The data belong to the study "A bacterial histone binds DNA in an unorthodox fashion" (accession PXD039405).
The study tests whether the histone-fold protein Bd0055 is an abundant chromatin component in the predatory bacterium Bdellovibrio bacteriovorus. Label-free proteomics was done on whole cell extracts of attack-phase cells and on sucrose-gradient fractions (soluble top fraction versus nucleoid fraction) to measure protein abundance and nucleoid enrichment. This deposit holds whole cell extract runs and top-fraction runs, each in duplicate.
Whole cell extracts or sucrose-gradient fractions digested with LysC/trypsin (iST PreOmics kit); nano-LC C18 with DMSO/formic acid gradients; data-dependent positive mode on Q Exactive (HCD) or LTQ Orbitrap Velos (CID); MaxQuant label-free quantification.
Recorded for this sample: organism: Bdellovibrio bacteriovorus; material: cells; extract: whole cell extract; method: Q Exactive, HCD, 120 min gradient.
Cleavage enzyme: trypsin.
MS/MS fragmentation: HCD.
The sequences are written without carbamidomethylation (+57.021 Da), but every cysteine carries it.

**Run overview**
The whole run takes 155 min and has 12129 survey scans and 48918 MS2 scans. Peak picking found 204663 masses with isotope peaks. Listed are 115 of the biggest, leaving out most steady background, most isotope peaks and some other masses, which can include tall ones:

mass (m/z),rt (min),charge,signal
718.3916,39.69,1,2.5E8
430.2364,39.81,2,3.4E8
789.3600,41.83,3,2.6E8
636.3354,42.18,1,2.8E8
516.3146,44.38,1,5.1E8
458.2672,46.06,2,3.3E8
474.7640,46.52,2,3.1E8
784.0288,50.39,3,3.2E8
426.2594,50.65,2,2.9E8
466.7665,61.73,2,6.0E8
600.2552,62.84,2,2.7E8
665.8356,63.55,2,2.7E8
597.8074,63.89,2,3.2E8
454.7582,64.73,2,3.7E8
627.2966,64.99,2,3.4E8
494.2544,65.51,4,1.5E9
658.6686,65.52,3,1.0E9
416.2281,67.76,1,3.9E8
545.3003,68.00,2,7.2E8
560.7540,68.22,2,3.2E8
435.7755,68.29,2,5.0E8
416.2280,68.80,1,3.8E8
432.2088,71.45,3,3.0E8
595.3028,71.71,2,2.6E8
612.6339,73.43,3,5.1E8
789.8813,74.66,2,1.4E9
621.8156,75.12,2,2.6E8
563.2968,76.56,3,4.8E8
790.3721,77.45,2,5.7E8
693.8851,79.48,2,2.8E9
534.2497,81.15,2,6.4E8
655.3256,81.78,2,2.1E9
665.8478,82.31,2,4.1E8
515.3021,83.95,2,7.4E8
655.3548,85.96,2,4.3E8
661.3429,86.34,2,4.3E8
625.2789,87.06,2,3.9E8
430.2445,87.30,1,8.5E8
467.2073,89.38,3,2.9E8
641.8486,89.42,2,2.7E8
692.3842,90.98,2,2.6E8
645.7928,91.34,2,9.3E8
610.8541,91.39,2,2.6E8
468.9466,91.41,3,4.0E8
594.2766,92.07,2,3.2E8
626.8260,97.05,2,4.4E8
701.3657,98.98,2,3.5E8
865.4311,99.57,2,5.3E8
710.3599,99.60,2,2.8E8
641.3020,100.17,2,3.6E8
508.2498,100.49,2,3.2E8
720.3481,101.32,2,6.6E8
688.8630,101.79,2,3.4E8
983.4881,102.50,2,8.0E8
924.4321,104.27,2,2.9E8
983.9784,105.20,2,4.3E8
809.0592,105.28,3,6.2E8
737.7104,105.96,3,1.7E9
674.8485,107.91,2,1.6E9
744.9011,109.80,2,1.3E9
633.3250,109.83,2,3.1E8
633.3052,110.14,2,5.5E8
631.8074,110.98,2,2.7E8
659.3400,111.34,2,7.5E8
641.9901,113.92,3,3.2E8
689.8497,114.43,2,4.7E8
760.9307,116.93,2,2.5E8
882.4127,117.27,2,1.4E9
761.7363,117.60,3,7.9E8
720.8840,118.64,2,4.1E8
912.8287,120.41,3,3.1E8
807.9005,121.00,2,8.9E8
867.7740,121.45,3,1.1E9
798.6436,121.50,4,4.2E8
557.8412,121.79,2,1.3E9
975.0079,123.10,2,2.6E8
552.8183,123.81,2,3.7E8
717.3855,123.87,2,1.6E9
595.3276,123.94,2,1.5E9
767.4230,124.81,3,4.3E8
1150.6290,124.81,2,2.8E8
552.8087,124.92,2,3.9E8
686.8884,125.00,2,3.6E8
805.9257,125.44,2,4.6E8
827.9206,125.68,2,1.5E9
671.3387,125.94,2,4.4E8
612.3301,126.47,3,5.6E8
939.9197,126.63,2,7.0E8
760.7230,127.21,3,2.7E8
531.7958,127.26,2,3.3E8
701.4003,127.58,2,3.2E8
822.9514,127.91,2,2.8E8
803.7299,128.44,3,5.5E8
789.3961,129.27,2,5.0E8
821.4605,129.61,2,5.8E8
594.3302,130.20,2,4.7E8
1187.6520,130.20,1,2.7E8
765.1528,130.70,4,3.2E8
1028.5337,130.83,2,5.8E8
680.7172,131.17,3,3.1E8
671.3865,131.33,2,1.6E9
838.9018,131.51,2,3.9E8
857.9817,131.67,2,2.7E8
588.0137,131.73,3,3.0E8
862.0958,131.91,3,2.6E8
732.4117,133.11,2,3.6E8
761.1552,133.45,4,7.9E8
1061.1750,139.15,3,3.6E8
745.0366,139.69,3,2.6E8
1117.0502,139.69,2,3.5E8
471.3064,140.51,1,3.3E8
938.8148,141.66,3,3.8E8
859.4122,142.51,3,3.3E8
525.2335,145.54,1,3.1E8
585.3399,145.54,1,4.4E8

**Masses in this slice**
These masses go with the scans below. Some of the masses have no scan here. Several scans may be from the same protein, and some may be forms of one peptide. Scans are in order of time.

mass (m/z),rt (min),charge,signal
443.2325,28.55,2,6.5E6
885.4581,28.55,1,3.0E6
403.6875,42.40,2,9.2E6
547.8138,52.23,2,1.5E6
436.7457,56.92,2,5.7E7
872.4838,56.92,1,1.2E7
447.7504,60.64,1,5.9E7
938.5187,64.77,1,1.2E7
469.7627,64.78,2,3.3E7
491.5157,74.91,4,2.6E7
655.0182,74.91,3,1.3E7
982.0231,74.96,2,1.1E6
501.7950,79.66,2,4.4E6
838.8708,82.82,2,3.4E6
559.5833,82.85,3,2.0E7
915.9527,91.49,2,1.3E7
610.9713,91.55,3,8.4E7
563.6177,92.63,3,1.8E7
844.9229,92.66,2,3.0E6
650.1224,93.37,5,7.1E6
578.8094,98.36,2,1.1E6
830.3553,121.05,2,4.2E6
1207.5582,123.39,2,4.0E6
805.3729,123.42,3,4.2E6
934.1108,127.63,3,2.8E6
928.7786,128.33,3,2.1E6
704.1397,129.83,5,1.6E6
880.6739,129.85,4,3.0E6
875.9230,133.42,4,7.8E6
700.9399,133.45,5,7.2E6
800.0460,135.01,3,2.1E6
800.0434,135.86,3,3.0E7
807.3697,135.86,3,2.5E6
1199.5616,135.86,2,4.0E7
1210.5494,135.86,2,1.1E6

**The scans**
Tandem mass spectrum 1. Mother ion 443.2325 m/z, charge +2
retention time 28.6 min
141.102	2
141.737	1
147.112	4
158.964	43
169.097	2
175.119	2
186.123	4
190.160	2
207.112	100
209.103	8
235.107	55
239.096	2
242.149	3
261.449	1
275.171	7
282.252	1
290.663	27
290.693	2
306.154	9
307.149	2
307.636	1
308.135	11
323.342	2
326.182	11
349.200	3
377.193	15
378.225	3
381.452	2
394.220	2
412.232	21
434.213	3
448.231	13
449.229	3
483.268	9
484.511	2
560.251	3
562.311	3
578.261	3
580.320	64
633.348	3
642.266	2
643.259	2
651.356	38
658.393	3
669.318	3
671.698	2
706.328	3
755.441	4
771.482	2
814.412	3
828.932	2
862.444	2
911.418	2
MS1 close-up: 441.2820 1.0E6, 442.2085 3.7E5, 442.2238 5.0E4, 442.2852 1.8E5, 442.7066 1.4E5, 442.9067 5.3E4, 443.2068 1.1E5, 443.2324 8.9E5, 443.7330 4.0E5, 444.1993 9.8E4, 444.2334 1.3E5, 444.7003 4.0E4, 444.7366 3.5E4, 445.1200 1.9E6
What each peak is:
mz,ion
147.112,y1 +K
275.171,y3 +AG
412.232,y4 +H
483.268,y5 +A
580.320,y6 +P
290.663,y6++
651.356,y7 +A
326.182,y7++
814.412,y8 +Y
235.107,b2 +AY
306.154,b6++
186.123,y2-H2O
394.220,y4-H2O
207.112,a2
141.102,int AP-CO
169.097,int AP
209.103,int AH
377.193,int APAH
434.213,int PAHAG
Best match: AYAPAHAGK
Chance of being right: 99%

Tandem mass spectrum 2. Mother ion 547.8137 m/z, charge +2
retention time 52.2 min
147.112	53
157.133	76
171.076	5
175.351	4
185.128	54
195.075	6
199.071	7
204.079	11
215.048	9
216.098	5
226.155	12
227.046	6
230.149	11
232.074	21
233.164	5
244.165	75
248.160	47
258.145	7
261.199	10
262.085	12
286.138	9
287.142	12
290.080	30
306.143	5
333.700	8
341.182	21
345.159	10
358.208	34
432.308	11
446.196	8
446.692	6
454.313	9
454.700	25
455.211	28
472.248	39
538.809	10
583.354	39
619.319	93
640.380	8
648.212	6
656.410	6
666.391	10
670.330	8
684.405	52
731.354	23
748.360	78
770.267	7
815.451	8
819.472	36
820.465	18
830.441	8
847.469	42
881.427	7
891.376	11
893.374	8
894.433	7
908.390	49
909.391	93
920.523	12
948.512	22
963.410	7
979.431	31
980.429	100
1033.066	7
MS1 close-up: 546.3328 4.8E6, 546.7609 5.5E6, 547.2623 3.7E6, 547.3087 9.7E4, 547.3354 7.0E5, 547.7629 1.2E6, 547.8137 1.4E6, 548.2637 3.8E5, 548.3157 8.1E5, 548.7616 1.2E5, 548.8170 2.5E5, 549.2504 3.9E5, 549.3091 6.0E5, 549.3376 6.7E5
What each peak is:
mz,ion
147.112,y1 +K
248.160,y2 +T
454.313,b4
583.354,b5 +E
684.405,b6 +T
847.469,b7 +Y
948.512,b8 +T
230.149,y2-H2O
666.391,b6-H2O
333.700,b6-H2O++
830.441,b7-NH3
656.410,a6
819.472,a7
920.523,a8
538.809,prec-H2O++
Best match: RAILETYTK
Chance of being right: 99%
Likely interfering peptide: IACEFNNPK/2 at m/z 546.76, with b2 185.128, y2 244.165, b3 345.159, y3 358.208, y4 472.248, y5 619.319, y6 748.360, y7 908.390, y8 979.431

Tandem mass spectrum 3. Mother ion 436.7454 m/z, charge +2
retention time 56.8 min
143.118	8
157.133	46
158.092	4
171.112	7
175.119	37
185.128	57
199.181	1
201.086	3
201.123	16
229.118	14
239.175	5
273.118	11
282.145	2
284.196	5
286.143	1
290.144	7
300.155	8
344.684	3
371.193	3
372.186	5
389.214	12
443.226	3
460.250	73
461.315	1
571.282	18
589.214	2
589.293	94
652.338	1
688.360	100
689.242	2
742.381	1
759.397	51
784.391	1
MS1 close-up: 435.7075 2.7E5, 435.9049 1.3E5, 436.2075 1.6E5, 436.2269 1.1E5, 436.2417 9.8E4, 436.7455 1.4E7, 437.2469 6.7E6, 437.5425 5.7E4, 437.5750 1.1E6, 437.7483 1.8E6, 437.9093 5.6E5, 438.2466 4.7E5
What each peak is:
mz,ion
175.119,y1 +R
290.144,y2 +D
389.214,y3 +V
460.250,y4 +A
589.293,y5 +E
688.360,y6 +V
344.684,y6++
759.397,y7 +A
185.128,b2 +LA
284.196,b3 +V
158.092,y1-NH3
273.118,y2-NH3
372.186,y3-NH3
443.226,y4-NH3
571.282,y5-H2O
286.143,y5-H2O++
371.193,y7-H2O++
157.133,a2
143.118,int AV-CO
171.112,int AV
201.086,int EA
201.123,int VE-CO
229.118,int VE
282.145,int AVE-H2O
300.155,int AVE
Best match: LAVEAVDR
Chance of being right: 99%

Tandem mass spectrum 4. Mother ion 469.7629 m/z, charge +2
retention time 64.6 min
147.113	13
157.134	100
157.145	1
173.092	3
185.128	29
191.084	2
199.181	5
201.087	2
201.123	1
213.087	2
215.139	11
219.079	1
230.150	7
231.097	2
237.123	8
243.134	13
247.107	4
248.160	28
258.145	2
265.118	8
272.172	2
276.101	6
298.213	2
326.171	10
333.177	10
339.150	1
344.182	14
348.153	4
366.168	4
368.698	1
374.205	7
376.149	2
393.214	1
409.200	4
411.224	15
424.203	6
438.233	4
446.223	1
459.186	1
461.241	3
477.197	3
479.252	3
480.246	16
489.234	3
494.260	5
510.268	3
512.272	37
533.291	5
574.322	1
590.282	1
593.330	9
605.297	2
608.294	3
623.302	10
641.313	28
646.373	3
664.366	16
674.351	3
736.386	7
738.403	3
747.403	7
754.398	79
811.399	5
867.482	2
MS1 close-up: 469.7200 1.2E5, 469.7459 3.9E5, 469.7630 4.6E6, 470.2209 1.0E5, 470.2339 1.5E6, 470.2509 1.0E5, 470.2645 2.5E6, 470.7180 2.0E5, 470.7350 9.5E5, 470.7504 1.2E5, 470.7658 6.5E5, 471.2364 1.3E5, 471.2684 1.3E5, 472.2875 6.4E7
Against scan 2, the neutral mass is about 156.10 Da lighter. The peaks in common include that scan's y1 and y2. Shifted by that mass: that scan's b4 to 298.213 (b3 here).
What each peak is:
mz,ion
147.113,y1 +K
248.160,y2 +T
411.224,y3 +Y
512.272,y4 +T
641.313,y5 +E
754.398,y6 +L
867.482,y7 +I
185.128,b2 +AI
298.213,b3 +L
230.150,y2-H2O
393.214,y3-H2O
494.260,y4-H2O
623.302,y5-H2O
736.386,y6-H2O
368.698,y6-H2O++
157.134,a2
213.087,int ET-H2O
215.139,int LE-CO
231.097,int ET
237.123,int TY-CO
243.134,int LE
247.107,int TY-H2O
265.118,int TY
326.171,int LET-H2O
344.182,int LET
348.153,int TYT-H2O
366.168,int TYT
Best match: AILETYTK
Chance of being right: 99%

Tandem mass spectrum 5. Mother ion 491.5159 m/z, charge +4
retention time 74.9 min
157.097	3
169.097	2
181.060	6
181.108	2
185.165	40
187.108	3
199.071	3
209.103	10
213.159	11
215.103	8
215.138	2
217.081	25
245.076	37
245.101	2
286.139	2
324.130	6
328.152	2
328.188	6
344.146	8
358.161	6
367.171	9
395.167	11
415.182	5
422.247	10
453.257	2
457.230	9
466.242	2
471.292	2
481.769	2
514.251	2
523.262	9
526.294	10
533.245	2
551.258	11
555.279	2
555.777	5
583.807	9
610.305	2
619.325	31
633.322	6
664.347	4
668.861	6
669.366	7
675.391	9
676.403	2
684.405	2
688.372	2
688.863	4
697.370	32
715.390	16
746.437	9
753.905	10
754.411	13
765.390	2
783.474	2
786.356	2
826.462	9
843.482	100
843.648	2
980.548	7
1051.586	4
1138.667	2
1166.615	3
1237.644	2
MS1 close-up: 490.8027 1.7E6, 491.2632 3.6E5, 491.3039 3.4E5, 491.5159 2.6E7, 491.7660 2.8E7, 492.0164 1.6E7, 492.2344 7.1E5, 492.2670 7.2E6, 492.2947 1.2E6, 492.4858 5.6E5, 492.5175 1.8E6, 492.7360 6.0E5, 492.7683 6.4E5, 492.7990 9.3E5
What each peak is:
mz,ion
675.391,y6
746.437,y7 +A
843.482,y8 +P
422.247,y8++
980.548,y9 +H
1051.586,y10 +A
526.294,y10++
1166.615,y11 +D
583.807,y11++
1237.644,y12 +A
619.325,y12++
668.861,y13++ +V
697.370,y14++ +G
753.905,y15++ +L
213.159,b2 +IV
328.188,b3 +D
457.230,b4 +E
826.462,y8-NH3
688.372,y14-H2O++
688.863,y14-NH3++
664.347,b14-H2O++
185.165,a2
157.097,int GV
169.097,int PA
181.108,int AH-CO
187.108,int VD-CO
209.103,int AH
215.103,int VD
217.081,int DE-CO
245.076,int DE
286.139,int VAD
324.130,int DAH
344.146,int VDE
358.161,int DEL
395.167,int ADAH
415.182,int DELG
453.257,int PAGAR
669.366,y13++ M+1
754.411,y15++ M+1
Best match: IVDELGVADAHPAGARPFK
Chance of being right: 99%

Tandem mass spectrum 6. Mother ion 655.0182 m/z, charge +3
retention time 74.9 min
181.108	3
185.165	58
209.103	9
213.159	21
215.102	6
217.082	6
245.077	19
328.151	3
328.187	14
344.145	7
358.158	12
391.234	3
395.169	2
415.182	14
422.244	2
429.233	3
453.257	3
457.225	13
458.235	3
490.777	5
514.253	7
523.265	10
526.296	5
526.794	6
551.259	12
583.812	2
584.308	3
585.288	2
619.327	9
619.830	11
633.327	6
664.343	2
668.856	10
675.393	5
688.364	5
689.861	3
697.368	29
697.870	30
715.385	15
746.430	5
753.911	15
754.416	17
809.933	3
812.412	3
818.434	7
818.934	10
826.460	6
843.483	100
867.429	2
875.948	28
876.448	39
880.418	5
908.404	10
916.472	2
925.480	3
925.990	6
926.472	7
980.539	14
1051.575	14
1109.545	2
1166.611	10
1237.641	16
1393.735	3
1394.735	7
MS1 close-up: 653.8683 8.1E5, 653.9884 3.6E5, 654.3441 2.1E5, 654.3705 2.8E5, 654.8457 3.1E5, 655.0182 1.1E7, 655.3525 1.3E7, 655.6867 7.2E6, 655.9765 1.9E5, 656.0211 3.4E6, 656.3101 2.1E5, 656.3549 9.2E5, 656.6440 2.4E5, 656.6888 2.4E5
The same neutral mass as scan 5, in a different charge state and at about the same time. Recurring here: that scan's y10++, y11, y11++, y12, y12++, y13++, y14++ and y15++.
What each peak is:
mz,ion
391.234,y3 +PFK
675.393,y6 +GAR
746.430,y7 +A
843.483,y8 +P
422.244,y8++
980.539,y9 +H
490.777,y9++
1051.575,y10 +A
526.296,y10++
1166.611,y11 +D
583.812,y11++
1237.641,y12 +A
619.327,y12++
668.856,y13++ +V
1393.735,y14 +G
697.368,y14++
753.911,y15++ +L
818.434,y16++ +E
875.948,y17++ +D
925.480,y18++ +V
213.159,b2 +IV
328.187,b3 +D
457.225,b4 +E
826.460,y8-NH3
688.364,y14-H2O++
867.429,y17-NH3++
916.472,y18-H2O++
664.343,b14-H2O++
185.165,a2
429.233,a4
181.108,int AH-CO
209.103,int AH
215.102,int VD
217.082,int DE-CO
245.077,int DE
344.145,int VDE
358.158,int DEL
395.169,int ADAH
415.182,int DELG
453.257,int PAGAR
526.794,y10++ M+1
619.830,y12++ M+1
697.870,y14++ M+1
754.416,y15++ M+1
818.934,y16++ M+1
876.448,y17++ M+1
925.990,y18++ M+1
Best match: IVDELGVADAHPAGARPFK
Chance of being right: 99%

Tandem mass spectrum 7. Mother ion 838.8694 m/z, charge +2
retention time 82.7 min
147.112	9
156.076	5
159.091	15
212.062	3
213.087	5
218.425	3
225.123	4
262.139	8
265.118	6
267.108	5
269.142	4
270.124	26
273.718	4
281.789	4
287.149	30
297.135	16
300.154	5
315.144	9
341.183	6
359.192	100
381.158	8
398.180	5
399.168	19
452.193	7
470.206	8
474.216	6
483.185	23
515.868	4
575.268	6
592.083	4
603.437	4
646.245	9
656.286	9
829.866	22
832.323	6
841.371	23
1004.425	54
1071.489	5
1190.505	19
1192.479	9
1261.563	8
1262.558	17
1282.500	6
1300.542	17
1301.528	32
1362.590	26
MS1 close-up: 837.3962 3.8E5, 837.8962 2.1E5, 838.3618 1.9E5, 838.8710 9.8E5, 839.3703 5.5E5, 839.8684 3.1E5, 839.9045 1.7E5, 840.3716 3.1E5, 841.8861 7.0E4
What each peak is:
mz,ion
147.112,y1 +K
262.139,y2 +D
359.192,y3 +P
474.216,y4 +D
575.268,y5 +T
841.371,y7 +HE
1004.425,y8 +Y
1190.505,y9 +W
1261.563,y10 +A
1362.590,y11 +T
315.144,b2 +QW
341.183,y3-H2O
297.135,b2-H2O
398.180,b3-H2O
399.168,b3-NH3
470.206,b4-NH3
656.286,b5-NH3
1300.542,b10-H2O
1301.528,b10-NH3
287.149,a2
829.866,prec-H2O++
213.087,int DP
267.108,int HE
483.185,int HETD
159.091,Imm-W
Best match: QWTAWYHETDPDK
Chance of being right: 99%

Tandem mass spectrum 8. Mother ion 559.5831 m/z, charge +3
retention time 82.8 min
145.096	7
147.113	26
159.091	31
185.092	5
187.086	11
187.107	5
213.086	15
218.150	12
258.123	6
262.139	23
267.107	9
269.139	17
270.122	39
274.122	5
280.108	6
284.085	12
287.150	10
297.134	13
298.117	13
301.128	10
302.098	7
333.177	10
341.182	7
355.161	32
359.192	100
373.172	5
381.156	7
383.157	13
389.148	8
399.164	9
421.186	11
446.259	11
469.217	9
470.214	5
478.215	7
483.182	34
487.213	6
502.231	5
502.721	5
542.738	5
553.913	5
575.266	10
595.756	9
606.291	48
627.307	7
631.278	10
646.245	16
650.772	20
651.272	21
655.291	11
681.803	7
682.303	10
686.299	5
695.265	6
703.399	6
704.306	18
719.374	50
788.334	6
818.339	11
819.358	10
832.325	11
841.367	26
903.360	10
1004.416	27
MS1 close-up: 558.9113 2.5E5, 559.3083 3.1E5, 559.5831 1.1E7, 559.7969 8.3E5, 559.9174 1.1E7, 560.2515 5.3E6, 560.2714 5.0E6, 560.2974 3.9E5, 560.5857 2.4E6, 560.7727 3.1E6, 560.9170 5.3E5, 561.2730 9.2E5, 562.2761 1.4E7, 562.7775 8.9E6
The same neutral mass as scan 7, at another charge and at about the same time. The peaks in common include scan 7's y1, y2, y3, y5, y7 and y8.
What each peak is:
mz,ion
147.113,y1 +K
262.139,y2 +D
359.192,y3 +P
575.266,y5 +TD
704.306,y6 +E
841.367,y7 +H
421.186,y7++
1004.416,y8 +Y
502.721,y8++
595.756,y9++ +W
631.278,y10++ +A
681.803,y11++ +T
487.213,b7++
341.182,y3-H2O
686.299,y6-H2O
297.134,b2-H2O
298.117,b2-NH3
399.164,b3-NH3
469.217,b4-H2O
655.291,b5-H2O
819.358,b6-NH3
478.215,b7-H2O++
542.738,b8-H2O++
650.772,b10-H2O++
651.272,b10-NH3++
287.150,a2
553.913,prec-NH3+++
185.092,int DP-CO
213.086,int DP
258.123,int AW
267.107,int HE
301.128,int YH
483.182,int HETD
159.091,Imm-W
682.303,y11++ M+1
Best match: QWTAWYHETDPDK
Chance of being right: 99%
Likely interfering peptide: EGDVLCLDAK/2 at m/z 560.27, with y2 218.150, b3 302.098, y3 333.177, y4 446.259, y5 606.291, y6 719.374

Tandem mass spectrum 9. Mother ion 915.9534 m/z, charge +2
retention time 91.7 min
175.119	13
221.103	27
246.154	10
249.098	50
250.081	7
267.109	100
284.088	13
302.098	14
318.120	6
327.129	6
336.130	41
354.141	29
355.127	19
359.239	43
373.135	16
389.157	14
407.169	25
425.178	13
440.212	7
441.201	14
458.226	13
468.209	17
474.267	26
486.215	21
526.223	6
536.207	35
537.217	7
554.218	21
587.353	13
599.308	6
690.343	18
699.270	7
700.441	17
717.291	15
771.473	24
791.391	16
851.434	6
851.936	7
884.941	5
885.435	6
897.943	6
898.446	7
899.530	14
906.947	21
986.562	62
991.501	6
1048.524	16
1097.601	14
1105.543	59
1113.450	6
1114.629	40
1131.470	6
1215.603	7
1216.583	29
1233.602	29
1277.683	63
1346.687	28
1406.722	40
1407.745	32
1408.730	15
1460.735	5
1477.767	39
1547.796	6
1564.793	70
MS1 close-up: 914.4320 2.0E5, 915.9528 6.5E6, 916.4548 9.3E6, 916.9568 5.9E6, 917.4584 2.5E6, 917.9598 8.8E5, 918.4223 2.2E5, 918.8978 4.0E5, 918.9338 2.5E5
What each peak is:
mz,ion
175.119,y1 +R
246.154,y2 +A
359.239,y3 +L
474.267,y4 +D
587.353,y5 +I
700.441,y6 +L
771.473,y7 +A
899.530,y8 +Q
986.562,y9 +S
1114.629,y10 +Q
1277.683,y11 +Y
1406.722,y12 +E
1477.767,y13 +A
1564.793,y14 +S
851.434,y15++ +H
267.109,b2 +EH
354.141,b3 +S
425.178,b4 +A
554.218,b5 +E
717.291,b6 +Y
1131.470,b10
1097.601,y10-NH3
1460.735,y13-NH3
249.098,b2-H2O
336.130,b3-H2O
407.169,b4-H2O
536.207,b5-H2O
699.270,b6-H2O
1113.450,b10-H2O
526.223,a5
906.947,prec-H2O++
851.936,y15++ M+1
Best match: EHSAEYQSQALIDLAR
Chance of being right: 99%

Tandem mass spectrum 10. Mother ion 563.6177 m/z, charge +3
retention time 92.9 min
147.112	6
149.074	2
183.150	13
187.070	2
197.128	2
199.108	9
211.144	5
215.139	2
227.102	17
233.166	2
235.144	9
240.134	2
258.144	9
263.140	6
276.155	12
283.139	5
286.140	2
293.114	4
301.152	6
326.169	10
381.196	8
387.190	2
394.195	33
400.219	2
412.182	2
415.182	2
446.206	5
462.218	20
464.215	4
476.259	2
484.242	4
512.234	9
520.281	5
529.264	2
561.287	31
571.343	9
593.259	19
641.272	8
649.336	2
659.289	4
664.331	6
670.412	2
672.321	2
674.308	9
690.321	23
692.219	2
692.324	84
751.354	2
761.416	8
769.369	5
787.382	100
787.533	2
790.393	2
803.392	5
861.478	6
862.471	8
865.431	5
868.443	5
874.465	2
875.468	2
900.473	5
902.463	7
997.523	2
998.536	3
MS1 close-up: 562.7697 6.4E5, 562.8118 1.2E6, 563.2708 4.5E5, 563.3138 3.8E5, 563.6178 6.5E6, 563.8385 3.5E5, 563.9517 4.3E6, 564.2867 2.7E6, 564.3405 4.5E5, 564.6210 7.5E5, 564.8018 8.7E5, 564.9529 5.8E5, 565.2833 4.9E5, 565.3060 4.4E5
What each peak is:
mz,ion
147.112,y1 +K
276.155,y2 +E
462.218,y4 +GE
561.287,y5 +V
690.321,y6 +E
787.382,y7 +P
394.195,y7++
900.473,y8 +L
997.523,y9 +P
301.152,b3 +DGK
464.215,b4 +Y
593.259,b5 +E
692.324,b6 +V
902.463,b8 +PL
258.144,y2-H2O
387.190,y3-H2O
672.321,y6-H2O
769.369,y7-H2O
283.139,b3-H2O
446.206,b4-H2O
674.308,b6-H2O
664.331,a6
874.465,a8
183.150,int PL-CO
187.070,int GE
197.128,int VP
199.108,int PE-CO
211.144,int PL
227.102,int PE
286.140,int EVG
293.114,int YE
326.169,int EVP
415.182,int EVGE
512.234,int PEVGE
Best match: DGKYEVPLPEVGEEK
Chance of being right: 99%

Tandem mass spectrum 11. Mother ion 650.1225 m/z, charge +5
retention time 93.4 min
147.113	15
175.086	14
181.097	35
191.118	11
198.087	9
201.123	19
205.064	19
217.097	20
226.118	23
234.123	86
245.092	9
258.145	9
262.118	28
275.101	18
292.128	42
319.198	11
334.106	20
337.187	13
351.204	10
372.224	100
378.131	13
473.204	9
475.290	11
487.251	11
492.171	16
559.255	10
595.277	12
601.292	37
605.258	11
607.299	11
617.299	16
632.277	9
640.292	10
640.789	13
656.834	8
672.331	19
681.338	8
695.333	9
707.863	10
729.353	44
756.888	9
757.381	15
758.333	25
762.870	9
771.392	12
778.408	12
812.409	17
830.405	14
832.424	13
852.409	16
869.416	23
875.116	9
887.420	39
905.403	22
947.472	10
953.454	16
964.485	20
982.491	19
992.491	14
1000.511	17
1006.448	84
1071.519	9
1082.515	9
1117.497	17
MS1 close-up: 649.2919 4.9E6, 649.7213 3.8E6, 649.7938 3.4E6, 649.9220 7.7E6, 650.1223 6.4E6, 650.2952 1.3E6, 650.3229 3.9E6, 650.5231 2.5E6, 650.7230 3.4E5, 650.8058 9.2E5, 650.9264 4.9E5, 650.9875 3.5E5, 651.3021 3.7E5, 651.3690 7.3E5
What each peak is:
mz,ion
147.113,y1 +K
372.224,y3 +PQ
487.251,y4 +D
601.292,y5 +N
672.331,y6 +A
729.353,y7 +G
830.405,y8 +T
887.420,y9 +G
1000.511,y10 +I
771.392,y21+++
262.118,b2 +NF
492.171,b4 +DD
605.258,b5 +I
258.145,y2-NH3
869.416,y9-H2O
982.491,y10-H2O
245.092,b2-NH3
234.123,a2
201.123,int SI
226.118,int PQ
378.131,int FDD
Best match: NFDDIQSIVIHTSHHTHYVIGTGANDPQK at M+2
Chance of being right: 90%

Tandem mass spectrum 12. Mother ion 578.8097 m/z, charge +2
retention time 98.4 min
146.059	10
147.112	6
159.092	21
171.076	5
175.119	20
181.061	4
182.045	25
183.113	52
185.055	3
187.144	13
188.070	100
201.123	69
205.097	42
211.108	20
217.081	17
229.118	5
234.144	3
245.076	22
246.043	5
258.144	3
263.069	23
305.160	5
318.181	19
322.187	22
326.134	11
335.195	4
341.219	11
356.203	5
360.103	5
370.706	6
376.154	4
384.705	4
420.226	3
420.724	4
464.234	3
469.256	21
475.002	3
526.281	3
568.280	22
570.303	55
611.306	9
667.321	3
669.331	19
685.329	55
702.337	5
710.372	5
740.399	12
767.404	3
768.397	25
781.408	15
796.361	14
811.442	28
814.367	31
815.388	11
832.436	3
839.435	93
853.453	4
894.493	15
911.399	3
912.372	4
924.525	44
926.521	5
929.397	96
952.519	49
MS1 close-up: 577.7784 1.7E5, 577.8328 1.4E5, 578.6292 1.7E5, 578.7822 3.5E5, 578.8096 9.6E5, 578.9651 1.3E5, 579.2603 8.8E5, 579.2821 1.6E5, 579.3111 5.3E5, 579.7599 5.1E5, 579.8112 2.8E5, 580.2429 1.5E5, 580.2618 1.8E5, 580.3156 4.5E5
What each peak is:
mz,ion
205.097,y1 +W
318.181,y2 +L
356.203,b3 +AQR
568.280,b5 +PD
669.331,b6 +T
768.397,b7 +V
384.705,b7++
839.435,b8 +A
420.226,b8++
952.519,b9 +L
740.399,a7
811.442,a8
924.525,a9
159.092,Imm-W
Best match: AQRPDTVALW
Chance of being right: 99%

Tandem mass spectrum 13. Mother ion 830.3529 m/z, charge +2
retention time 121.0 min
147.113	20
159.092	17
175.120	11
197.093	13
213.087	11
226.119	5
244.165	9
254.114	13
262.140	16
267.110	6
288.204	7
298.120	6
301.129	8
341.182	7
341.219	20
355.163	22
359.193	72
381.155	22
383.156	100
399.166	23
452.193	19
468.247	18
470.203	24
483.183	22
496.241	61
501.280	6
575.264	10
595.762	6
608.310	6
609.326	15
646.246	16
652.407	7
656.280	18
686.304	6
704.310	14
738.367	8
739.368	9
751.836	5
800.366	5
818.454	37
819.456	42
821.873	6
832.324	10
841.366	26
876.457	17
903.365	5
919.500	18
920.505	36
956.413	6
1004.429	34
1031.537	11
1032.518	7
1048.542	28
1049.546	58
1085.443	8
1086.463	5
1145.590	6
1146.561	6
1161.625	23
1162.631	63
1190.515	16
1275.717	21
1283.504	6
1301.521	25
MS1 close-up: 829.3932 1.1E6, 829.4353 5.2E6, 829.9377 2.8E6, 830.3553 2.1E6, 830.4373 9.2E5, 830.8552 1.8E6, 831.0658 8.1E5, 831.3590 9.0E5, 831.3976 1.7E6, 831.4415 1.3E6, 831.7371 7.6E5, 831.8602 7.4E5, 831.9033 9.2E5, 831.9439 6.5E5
Against scan 7, this peptide measures about 17.03 Da lighter. The peaks in common include scan 7's y1, y2, y3, y5, y7, y8 and y9. Moved by the same mass: that scan's b2 to 298.120.
What each peak is:
mz,ion
147.113,y1 +K
262.140,y2 +D
359.193,y3 +P
575.264,y5 +TD
704.310,y6 +E
841.366,y7 +H
1004.429,y8 +Y
1190.515,y9 +W
595.762,y9++
298.120,b2 +(pyro)-QW
399.166,b3 +T
470.203,b4 +A
656.280,b5 +W
956.413,b7 +YH
1085.443,b8 +E
1301.521,b10 +TD
341.182,y3-H2O
686.304,y6-H2O
381.155,b3-H2O
452.193,b4-H2O
1283.504,b10-H2O
483.183,int HETD
159.092,Imm-W
Best match: (pyro)-QWTAWYHETDPDK
Chance of being right: 90%

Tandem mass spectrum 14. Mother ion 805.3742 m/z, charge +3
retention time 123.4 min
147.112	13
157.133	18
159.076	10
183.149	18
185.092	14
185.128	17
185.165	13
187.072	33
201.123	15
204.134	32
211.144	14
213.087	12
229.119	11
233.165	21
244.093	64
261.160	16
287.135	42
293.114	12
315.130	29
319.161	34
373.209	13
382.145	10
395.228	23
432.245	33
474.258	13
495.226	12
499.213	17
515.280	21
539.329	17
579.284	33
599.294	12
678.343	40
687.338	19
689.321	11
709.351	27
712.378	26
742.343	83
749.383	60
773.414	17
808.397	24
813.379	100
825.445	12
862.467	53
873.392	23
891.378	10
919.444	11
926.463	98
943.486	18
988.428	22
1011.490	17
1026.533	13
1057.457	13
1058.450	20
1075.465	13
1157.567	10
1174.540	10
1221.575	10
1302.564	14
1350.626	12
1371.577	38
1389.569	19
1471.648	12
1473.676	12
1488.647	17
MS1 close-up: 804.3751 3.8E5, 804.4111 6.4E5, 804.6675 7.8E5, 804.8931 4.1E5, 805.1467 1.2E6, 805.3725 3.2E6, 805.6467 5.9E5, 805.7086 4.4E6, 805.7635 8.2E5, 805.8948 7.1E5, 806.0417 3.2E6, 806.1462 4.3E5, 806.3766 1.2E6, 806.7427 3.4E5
What each peak is:
mz,ion
147.112,y1 +K
204.134,y2 +G
319.161,y3 +D
432.245,y4 +L
579.284,y5 +M(ox)
742.343,y6 +Y
813.379,y7 +A
926.463,y8 +I
187.072,b2 +GE
244.093,b3 +G
315.130,b4 +A
499.213,b6 +PS
709.351,b8 +PI
1389.569,b14
1488.647,b15 +V
515.280,y5-CH4SO
678.343,y6-CH4SO
749.383,y7-CH4SO
862.467,y8-CH4SO
1371.577,b14-H2O
159.076,a2
287.135,a4
157.133,int IA-CO
183.149,int PI-CO
185.092,int PS
185.128,int IA
201.123,int LD-CO
211.144,int PI
229.119,int LD
293.114,int YE
382.145,int AYM(ox)
395.228,int PSPI
495.226,int IAYM(ox)
687.338,int PSPIYE
Best match: GEGAPSPIYEGEDSVIAYM(ox)LDGK
Chance of being right: 99%

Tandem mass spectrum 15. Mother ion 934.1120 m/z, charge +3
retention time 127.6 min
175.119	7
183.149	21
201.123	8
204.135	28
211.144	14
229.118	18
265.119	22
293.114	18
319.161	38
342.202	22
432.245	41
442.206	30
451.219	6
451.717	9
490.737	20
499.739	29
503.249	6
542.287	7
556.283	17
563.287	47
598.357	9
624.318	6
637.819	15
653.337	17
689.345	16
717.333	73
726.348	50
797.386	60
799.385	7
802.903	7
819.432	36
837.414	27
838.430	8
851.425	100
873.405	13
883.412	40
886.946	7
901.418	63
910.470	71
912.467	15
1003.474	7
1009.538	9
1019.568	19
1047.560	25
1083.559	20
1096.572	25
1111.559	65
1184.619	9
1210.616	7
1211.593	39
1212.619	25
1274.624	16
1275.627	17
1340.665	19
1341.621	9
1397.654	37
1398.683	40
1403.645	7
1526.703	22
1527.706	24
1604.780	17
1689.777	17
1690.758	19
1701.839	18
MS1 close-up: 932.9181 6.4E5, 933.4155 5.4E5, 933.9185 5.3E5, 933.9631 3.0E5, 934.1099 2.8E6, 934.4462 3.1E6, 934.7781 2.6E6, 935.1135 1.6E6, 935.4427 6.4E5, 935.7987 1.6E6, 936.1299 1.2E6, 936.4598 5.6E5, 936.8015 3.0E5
Relative to scan 14, this peptide measures about 386.21 Da heavier. Recurring here: that scan's y2, y3 and y4.
What each peak is:
mz,ion
204.135,y2 +GK
319.161,y3 +D
432.245,y4 +L
563.287,y5 +M
726.348,y6 +Y
797.386,y7 +A
910.470,y8 +I
1009.538,y9 +V
1096.572,y10 +S
1211.593,y11 +D
1397.654,y13 +GE
1526.703,y14 +E
1689.777,y15 +Y
717.333,b7
901.418,b9 +PS
451.219,b9++
499.739,b10++ +P
1111.559,b11 +I
556.283,b11++
1274.624,b12 +Y
637.819,b12++
1403.645,b13 +E
653.337,b7-CH4SO
883.412,b9-H2O
442.206,b9-H2O++
490.737,b10-H2O++
1047.560,b11-CH4SO
1210.616,b12-CH4SO
1083.559,a11
183.149,int PI-CO
201.123,int LD-CO
211.144,int PI
229.118,int LD
265.119,int YE-CO
293.114,int YE
503.249,int PIYE
1275.627,b12 M+1
1527.706,y14 M+1
Best match: VM(ox)RGEGAPSPIYEGEDSVIAYMLDGK
Chance of being right: 99%

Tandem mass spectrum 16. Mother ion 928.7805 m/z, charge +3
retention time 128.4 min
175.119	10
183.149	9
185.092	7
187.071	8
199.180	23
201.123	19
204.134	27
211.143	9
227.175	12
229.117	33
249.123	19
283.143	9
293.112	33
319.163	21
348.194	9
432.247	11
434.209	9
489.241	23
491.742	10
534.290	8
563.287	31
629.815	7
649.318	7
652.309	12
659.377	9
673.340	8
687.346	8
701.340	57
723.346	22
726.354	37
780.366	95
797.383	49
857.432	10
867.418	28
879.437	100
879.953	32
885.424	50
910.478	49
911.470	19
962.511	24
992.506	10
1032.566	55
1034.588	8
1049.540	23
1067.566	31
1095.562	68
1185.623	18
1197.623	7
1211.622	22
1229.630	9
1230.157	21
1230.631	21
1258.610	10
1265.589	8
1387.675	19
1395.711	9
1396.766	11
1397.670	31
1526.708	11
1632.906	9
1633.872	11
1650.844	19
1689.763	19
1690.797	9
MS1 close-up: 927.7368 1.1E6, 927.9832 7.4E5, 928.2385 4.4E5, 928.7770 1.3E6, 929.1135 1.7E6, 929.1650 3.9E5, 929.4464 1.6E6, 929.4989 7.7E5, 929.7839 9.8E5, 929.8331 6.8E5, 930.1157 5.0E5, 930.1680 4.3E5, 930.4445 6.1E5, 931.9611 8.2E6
Against scan 15, this peptide measures about 15.99 Da lighter. The peaks in common include that scan's y4, y5, y6, y7, y8, y13, y14 and y15. Shifted by that mass, divided by the ion's charge: scan 15's b7 to 701.340, b9 to 885.424, b10++ to 491.742, b11 to 1095.562, b12 to 1258.610.
What each peak is:
mz,ion
204.134,y2 +GK
319.163,y3 +D
432.247,y4 +L
563.287,y5 +M
726.354,y6 +Y
797.383,y7 +A
910.478,y8 +I
1397.670,y13
1526.708,y14 +E
1689.763,y15 +Y
701.340,b7
885.424,b9 +PS
491.742,b10++ +P
1095.562,b11 +I
1258.610,b12 +Y
629.815,b12++
1387.675,b13 +E
780.366,y7-NH3
992.506,y9-NH3
867.418,b9-H2O
434.209,b9-H2O++
673.340,a7
857.432,a9
1067.566,a11
1230.631,a12
183.149,int PI-CO
185.092,int PS
187.071,int GE
201.123,int LD-CO
211.143,int PI
229.117,int LD
293.112,int YE
348.194,int IAY
Best match: VMRGEGAPSPIYEGEDSVIAYMLDGK
Chance of being right: 99%

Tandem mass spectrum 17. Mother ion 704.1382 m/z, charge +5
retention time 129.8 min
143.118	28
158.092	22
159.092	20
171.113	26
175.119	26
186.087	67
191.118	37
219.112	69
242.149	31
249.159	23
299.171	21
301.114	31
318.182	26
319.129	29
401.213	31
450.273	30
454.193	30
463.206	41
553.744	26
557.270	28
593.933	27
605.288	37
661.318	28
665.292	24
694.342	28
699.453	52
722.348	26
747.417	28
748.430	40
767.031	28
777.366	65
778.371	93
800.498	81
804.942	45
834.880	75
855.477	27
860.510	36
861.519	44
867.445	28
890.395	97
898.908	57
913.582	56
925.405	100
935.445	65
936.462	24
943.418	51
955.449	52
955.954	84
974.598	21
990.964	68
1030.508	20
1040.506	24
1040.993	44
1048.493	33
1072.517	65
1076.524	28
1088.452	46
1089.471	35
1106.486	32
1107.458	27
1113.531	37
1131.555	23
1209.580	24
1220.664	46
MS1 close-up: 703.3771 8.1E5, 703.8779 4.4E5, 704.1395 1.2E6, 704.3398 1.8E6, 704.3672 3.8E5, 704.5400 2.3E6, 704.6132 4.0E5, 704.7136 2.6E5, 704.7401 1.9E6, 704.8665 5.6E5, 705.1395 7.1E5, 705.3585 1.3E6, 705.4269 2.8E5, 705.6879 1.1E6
What each peak is:
mz,ion
175.119,y1 +R
401.213,y3 +PE
722.348,y6 +SYA
1072.517,y9 +HVN
1209.580,y10 +H
605.288,y10++
777.366,y13++ +GTW
834.880,y14++ +D
898.908,y15++ +Q
955.449,y16++ +L
990.964,y17++ +A
1040.506,y18++ +V
943.418,b8
1106.486,b9 +Y
553.744,b9++
158.092,y1-NH3
890.395,y15-NH3++
665.292,b6-H2O
778.371,b7-H2O
925.405,b8-H2O
463.206,b8-H2O++
143.118,int AV-CO
171.113,int AV
191.118,int FA-CO
219.112,int FA
242.149,int LQ
301.114,int QDG
318.182,int FAV
159.092,Imm-W
955.954,y16++ M+1
Best match: ETLDHSIM(ox)YIFAVALQDGTWHHVNSYAPER
Chance of being right: 90%

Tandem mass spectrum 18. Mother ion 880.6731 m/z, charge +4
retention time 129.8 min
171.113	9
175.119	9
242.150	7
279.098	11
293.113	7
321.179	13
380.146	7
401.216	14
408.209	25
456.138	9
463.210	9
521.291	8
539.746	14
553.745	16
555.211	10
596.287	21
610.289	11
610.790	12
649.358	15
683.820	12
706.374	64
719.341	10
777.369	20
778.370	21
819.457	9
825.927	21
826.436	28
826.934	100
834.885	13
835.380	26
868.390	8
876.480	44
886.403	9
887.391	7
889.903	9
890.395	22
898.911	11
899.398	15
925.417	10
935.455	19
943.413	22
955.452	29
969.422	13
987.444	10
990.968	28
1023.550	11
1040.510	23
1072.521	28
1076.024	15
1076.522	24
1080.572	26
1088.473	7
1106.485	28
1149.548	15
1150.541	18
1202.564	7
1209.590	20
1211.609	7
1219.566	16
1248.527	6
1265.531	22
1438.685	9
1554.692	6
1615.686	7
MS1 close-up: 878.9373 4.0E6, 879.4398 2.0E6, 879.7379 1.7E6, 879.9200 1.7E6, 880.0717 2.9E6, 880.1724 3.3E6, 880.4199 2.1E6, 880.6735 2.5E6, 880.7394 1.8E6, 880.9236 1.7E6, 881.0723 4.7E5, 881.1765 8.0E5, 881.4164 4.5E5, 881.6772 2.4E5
What each peak is:
mz,ion
175.119,y1 +R
401.216,y3 +PE
935.455,y8
1072.521,y9 +H
1209.590,y10 +H
777.369,y13++ +GTW
834.885,y14++ +D
898.911,y15++ +Q
955.452,y16++ +L
990.968,y17++ +A
1040.510,y18++ +V
1076.024,y19++ +A
1149.548,y20++ +F
943.413,b8
1106.485,b9 +Y
553.745,b9++
1219.566,b10 +I
610.289,b10++
683.820,b11++ +F
719.341,b12++ +A
596.287,y10-H2O++
889.903,y15-H2O++
890.395,y15-NH3++
778.370,b7-H2O
925.417,b8-H2O
463.210,b8-H2O++
1088.473,b9-H2O
171.113,int AV
242.150,int LQ
610.790,b10++ M+1
835.380,y14++ M+1
1076.522,y19++ M+1
Best match: ETLDHSIM(ox)YIFAVALQDGTWHHVNSYAPER at M+3
Chance of being right: 99%

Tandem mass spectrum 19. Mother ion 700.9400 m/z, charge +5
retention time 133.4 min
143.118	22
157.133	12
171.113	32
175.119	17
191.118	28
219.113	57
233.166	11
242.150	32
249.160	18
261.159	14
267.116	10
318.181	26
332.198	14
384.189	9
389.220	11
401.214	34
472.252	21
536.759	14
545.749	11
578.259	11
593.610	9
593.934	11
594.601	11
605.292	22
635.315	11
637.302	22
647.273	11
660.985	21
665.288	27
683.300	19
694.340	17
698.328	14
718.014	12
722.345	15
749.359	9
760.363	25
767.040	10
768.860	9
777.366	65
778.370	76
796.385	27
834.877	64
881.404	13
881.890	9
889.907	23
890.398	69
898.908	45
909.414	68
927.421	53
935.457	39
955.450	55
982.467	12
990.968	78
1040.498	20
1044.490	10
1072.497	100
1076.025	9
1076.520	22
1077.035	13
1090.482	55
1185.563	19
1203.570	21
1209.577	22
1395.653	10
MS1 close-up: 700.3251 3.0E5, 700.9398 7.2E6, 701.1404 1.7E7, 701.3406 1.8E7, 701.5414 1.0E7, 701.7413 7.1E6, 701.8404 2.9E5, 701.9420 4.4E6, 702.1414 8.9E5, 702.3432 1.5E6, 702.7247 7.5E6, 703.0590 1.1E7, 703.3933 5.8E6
Against scan 17, this peptide measures about 15.99 Da lighter. The peaks in common include that scan's y10, y10++, y13++, y14++, y15++, y16++, y17++ and y18++. Moved by the same mass, divided by the ion's charge: scan 17's b8 to 927.421, b9 to 1090.482, b9++ to 545.749.
What each peak is:
mz,ion
175.119,y1 +R
401.214,y3 +PE
472.252,y4 +A
635.315,y5 +Y
722.345,y6 +S
935.457,y8 +VN
536.759,y9++ +H
1209.577,y10 +H
605.292,y10++
1395.653,y11 +W
698.328,y11++
777.366,y13++ +GT
834.877,y14++ +D
898.908,y15++ +Q
955.450,y16++ +L
637.302,y16+++
990.968,y17++ +A
660.985,y17+++
1040.498,y18++ +V
1076.025,y19++ +A
683.300,b6
796.385,b7 +I
927.421,b8 +M
1090.482,b9 +Y
545.749,b9++
1203.570,b10 +I
384.189,y3-NH3
768.860,y13-NH3++
889.907,y15-H2O++
890.398,y15-NH3++
982.467,y17-NH3++
578.259,b5-H2O
665.288,b6-H2O
778.370,b7-H2O
909.414,b8-H2O
1185.563,b10-H2O
143.118,int AV-CO
171.113,int AV
191.118,int FA-CO
219.113,int FA
233.166,int IF-CO
242.150,int LQ
261.159,int IF
318.181,int FAV
332.198,int IFA
389.220,int FAVA
1076.520,y19++ M+1
Best match: ETLDHSIMYIFAVALQDGTWHHVNSYAPER
Chance of being right: 99%

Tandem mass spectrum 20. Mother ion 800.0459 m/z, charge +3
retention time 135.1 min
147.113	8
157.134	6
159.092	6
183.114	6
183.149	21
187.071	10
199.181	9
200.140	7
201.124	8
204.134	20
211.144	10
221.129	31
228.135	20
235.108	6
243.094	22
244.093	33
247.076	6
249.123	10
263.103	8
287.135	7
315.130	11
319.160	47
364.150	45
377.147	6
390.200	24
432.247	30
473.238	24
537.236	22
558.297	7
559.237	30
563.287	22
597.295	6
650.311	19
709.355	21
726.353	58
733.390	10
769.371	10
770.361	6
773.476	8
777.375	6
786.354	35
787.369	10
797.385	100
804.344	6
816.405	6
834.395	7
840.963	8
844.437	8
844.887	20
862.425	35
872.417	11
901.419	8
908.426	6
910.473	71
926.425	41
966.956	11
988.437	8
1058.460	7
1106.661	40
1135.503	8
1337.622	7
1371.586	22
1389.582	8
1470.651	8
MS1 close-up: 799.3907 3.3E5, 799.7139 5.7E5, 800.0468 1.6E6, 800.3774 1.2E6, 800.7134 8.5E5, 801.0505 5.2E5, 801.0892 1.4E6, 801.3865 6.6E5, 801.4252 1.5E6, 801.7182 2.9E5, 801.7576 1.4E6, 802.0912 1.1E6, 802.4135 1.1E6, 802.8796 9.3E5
Against scan 14, the neutral mass is about 15.98 Da lighter. Recurring here: scan 14's b3, b4, b8, b14, y1, y2, y3 and y4. Shifted by that mass: scan 14's y5 to 563.287, y6 to 726.353, y7 to 797.385, y8 to 910.473.
What each peak is:
mz,ion
147.113,y1 +K
204.134,y2 +G
319.160,y3 +D
432.247,y4 +L
563.287,y5 +M
726.353,y6 +Y
797.385,y7 +A
910.473,y8 +I
187.071,b2 +GE
244.093,b3 +G
315.130,b4 +A
709.355,b8
872.417,b9 +Y
1389.582,b14
597.295,y11-H2O++
1371.586,b14-H2O
1470.651,b15-H2O
287.135,a4
183.149,int PI-CO
211.144,int PI
235.108,int AY
558.297,int PSPIY
Best match: GEGAPSPIYEGEDSVIAYMLDGK
Chance of being right: 99%

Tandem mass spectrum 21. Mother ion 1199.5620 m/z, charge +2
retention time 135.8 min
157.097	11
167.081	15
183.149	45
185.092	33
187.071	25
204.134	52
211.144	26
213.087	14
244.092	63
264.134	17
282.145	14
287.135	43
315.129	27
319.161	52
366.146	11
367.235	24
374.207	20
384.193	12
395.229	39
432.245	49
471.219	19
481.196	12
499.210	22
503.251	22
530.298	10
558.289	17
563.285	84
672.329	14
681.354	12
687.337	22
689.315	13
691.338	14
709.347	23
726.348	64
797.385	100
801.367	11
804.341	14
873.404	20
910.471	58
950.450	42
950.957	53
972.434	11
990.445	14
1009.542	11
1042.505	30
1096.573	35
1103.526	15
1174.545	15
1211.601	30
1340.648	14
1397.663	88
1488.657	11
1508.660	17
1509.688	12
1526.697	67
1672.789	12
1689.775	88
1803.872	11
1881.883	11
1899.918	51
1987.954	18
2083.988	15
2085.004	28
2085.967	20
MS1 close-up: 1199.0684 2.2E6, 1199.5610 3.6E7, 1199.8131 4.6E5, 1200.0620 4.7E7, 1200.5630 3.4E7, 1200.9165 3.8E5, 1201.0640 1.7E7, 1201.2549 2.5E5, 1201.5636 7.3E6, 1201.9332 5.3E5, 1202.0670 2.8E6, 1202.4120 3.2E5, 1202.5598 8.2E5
Same neutral mass as scan 20, in a different charge state. Shared peaks include scan 20's b8, y2, y3, y4, y5, y6, y7 and y8.
What each peak is:
mz,ion
204.134,y2 +GK
319.161,y3 +D
432.245,y4 +L
563.285,y5 +M
726.348,y6 +Y
797.385,y7 +A
910.471,y8 +I
1009.542,y9 +V
1096.573,y10 +S
1211.601,y11 +D
1340.648,y12 +E
1397.663,y13 +G
1526.697,y14 +E
1689.775,y15 +Y
1899.918,y17 +PI
950.450,y17++
2083.988,y19 +PS
1042.505,y19++
187.071,b2 +GE
244.092,b3 +G
315.129,b4 +A
499.210,b6 +PS
709.347,b8 +PI
1488.657,b15
1672.789,b17 +IA
1509.688,y14-NH3
1881.883,y17-H2O
481.196,b6-H2O
691.338,b8-H2O
287.135,a4
471.219,a6
681.354,a8
157.097,int PS-CO
167.081,int PS-H2O
183.149,int PI-CO
185.092,int PS
211.144,int PI
264.134,int PSP-H2O
282.145,int PSP
366.146,int AYM
374.207,int PIY
395.229,int PSPI
503.251,int PIYE
558.289,int PSPIY
687.337,int PSPIYE
689.315,int PIYEGE
950.957,y17++ M+1
2085.004,y19 M+1
Best match: GEGAPSPIYEGEDSVIAYMLDGK
Chance of being right: 99%

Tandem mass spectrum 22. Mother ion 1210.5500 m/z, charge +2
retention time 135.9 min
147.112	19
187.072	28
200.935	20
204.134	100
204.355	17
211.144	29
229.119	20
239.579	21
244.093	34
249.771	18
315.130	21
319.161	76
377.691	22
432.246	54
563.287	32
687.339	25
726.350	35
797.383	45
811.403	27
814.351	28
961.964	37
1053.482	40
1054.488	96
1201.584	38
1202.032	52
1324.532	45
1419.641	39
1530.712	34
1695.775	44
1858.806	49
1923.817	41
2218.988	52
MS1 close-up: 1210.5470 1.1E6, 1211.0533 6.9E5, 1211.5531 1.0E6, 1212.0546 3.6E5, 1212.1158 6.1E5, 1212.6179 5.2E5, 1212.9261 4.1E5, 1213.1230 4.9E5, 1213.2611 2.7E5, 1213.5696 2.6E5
Compared with scan 20, this peptide measures about 21.97 Da heavier. The peaks in common include scan 20's b4, y1, y2, y3, y4, y5, y6 and y7.
What each peak is:
mz,ion
147.112,y1 +K
204.134,y2 +G
319.161,y3 +D
432.246,y4 +L
563.287,y5 +M
726.350,y6 +Y
797.383,y7 +A
1419.641,y13
1053.482,y19++
187.072,b2 +GE
244.093,b3 +G
315.130,b4 +A
1324.532,b13
1202.032,prec-NH3++
211.144,int PI
229.119,int LD
687.339,int PSPIYE
Best match: GEGAPSPIYEGEDSVIAYMLDGK and a sodium ion in place of a proton (+21.982 Da), position not fixed by the fragments
Chance of being right: 90%

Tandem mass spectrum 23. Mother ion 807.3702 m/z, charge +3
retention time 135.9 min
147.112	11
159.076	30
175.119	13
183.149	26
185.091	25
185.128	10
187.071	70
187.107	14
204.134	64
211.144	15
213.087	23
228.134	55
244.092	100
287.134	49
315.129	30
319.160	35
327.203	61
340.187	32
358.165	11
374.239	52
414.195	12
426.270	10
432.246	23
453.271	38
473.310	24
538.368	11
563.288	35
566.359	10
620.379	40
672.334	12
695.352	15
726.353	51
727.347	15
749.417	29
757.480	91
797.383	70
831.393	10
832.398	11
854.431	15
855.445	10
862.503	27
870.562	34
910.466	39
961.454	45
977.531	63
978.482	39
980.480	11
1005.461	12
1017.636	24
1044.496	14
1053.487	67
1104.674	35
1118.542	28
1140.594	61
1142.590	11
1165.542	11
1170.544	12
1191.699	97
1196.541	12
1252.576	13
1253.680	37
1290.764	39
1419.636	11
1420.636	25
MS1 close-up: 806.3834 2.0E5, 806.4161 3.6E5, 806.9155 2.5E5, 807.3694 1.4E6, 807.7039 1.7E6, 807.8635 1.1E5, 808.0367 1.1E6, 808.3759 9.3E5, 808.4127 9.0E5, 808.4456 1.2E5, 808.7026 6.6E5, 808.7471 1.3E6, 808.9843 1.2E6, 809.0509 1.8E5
Same neutral mass as scan 22, at another charge and at about the same time. The peaks in common include scan 22's y2, y3, y4, y5, y6, y7, y13 and y19++.
What each peak is:
mz,ion
147.112,y1 +K
204.134,y2 +G
319.160,y3 +D
432.246,y4 +L
563.288,y5 +M
726.353,y6 +Y
797.383,y7 +A
910.466,y8 +I
1419.636,y13
961.454,y17++
1053.487,y19++ +PS
187.071,b2 +GE
244.092,b3 +G
315.129,b4 +A
187.107,y2-NH3
159.076,a2
287.134,a4
Best match: GEGAPSPIYEGEDSVIAYMLDGK and a sodium ion in place of a proton (+21.982 Da), position not fixed by the fragments
Chance of being right: 90%

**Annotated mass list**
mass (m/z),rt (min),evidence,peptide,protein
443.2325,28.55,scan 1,AYAPAHAGK,2-methylcitrate dehydratase (Q6MKA6)
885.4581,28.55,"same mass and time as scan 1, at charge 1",AYAPAHAGK,2-methylcitrate dehydratase (Q6MKA6)
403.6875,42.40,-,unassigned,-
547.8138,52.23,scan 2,RAILETYTK,2-methylcitrate dehydratase (Q6MKA6)
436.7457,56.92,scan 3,LAVEAVDR,2-methylcitrate dehydratase (Q6MKA6)
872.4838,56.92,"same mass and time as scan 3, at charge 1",LAVEAVDR,2-methylcitrate dehydratase (Q6MKA6)
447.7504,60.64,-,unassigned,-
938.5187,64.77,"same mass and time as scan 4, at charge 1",AILETYTK,2-methylcitrate dehydratase (Q6MKA6)
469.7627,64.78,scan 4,AILETYTK,2-methylcitrate dehydratase (Q6MKA6)
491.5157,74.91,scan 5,IVDELGVADAHPAGARPFK,2-methylcitrate dehydratase (Q6MKA6)
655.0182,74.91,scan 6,IVDELGVADAHPAGARPFK,2-methylcitrate dehydratase (Q6MKA6)
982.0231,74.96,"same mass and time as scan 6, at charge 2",IVDELGVADAHPAGARPFK,2-methylcitrate dehydratase (Q6MKA6)
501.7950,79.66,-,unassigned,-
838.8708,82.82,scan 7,QWTAWYHETDPDK,2-methylcitrate dehydratase (Q6MKA6)
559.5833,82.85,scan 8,QWTAWYHETDPDK,2-methylcitrate dehydratase (Q6MKA6)
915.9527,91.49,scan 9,EHSAEYQSQALIDLAR,2-methylcitrate dehydratase (Q6MKA6)
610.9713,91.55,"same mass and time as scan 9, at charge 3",EHSAEYQSQALIDLAR,2-methylcitrate dehydratase (Q6MKA6)
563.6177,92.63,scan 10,DGKYEVPLPEVGEEK,2-methylcitrate dehydratase (Q6MKA6)
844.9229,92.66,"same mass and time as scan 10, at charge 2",DGKYEVPLPEVGEEK,2-methylcitrate dehydratase (Q6MKA6)
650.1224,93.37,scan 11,NFDDIQSIVIHTSHHTHYVIGTGANDPQK at M+2,2-methylcitrate dehydratase (Q6MKA6)
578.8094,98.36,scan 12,AQRPDTVALW,2-methylcitrate dehydratase (Q6MKA6)
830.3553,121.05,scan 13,(pyro)-QWTAWYHETDPDK,2-methylcitrate dehydratase (Q6MKA6)
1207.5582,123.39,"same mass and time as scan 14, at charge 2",GEGAPSPIYEGEDSVIAYM(ox)LDGK,2-methylcitrate dehydratase (Q6MKA6)
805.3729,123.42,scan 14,GEGAPSPIYEGEDSVIAYM(ox)LDGK,2-methylcitrate dehydratase (Q6MKA6)
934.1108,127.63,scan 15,VM(ox)RGEGAPSPIYEGEDSVIAYMLDGK,2-methylcitrate dehydratase (Q6MKA6)
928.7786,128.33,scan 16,VMRGEGAPSPIYEGEDSVIAYMLDGK,2-methylcitrate dehydratase (Q6MKA6)
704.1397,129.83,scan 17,ETLDHSIM(ox)YIFAVALQDGTWHHVNSYAPER,2-methylcitrate dehydratase (Q6MKA6)
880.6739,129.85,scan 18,ETLDHSIM(ox)YIFAVALQDGTWHHVNSYAPER at M+3,2-methylcitrate dehydratase (Q6MKA6)
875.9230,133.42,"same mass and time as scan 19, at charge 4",ETLDHSIMYIFAVALQDGTWHHVNSYAPER,2-methylcitrate dehydratase (Q6MKA6)
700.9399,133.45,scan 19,ETLDHSIMYIFAVALQDGTWHHVNSYAPER,2-methylcitrate dehydratase (Q6MKA6)
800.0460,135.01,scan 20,GEGAPSPIYEGEDSVIAYMLDGK,2-methylcitrate dehydratase (Q6MKA6)
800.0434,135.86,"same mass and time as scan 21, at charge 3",GEGAPSPIYEGEDSVIAYMLDGK,2-methylcitrate dehydratase (Q6MKA6)
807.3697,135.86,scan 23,GEGAPSPIYEGEDSVIAYMLDGK with a sodium ion in place of a proton (+21.982 Da) (unlocalised),2-methylcitrate dehydratase (Q6MKA6)
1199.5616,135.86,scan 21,GEGAPSPIYEGEDSVIAYMLDGK,2-methylcitrate dehydratase (Q6MKA6)
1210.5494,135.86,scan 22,GEGAPSPIYEGEDSVIAYMLDGK + a sodium ion in place of a proton (+21.982 Da) (site open),2-methylcitrate dehydratase (Q6MKA6)

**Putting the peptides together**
- Scans 1, 2, 3, 4, 5, 6, 7, 8, 9, 10, 11, 12, 13, 14, 15, 16, 17, 18, 19, 20, 21, 22 and 23: 13 peptides of 2-methylcitrate dehydratase (Bd2500, Q6MKA6). These scans cover residues 218-300, 308-336, 344-383, 393-405 and 422-440 of its 502 residues.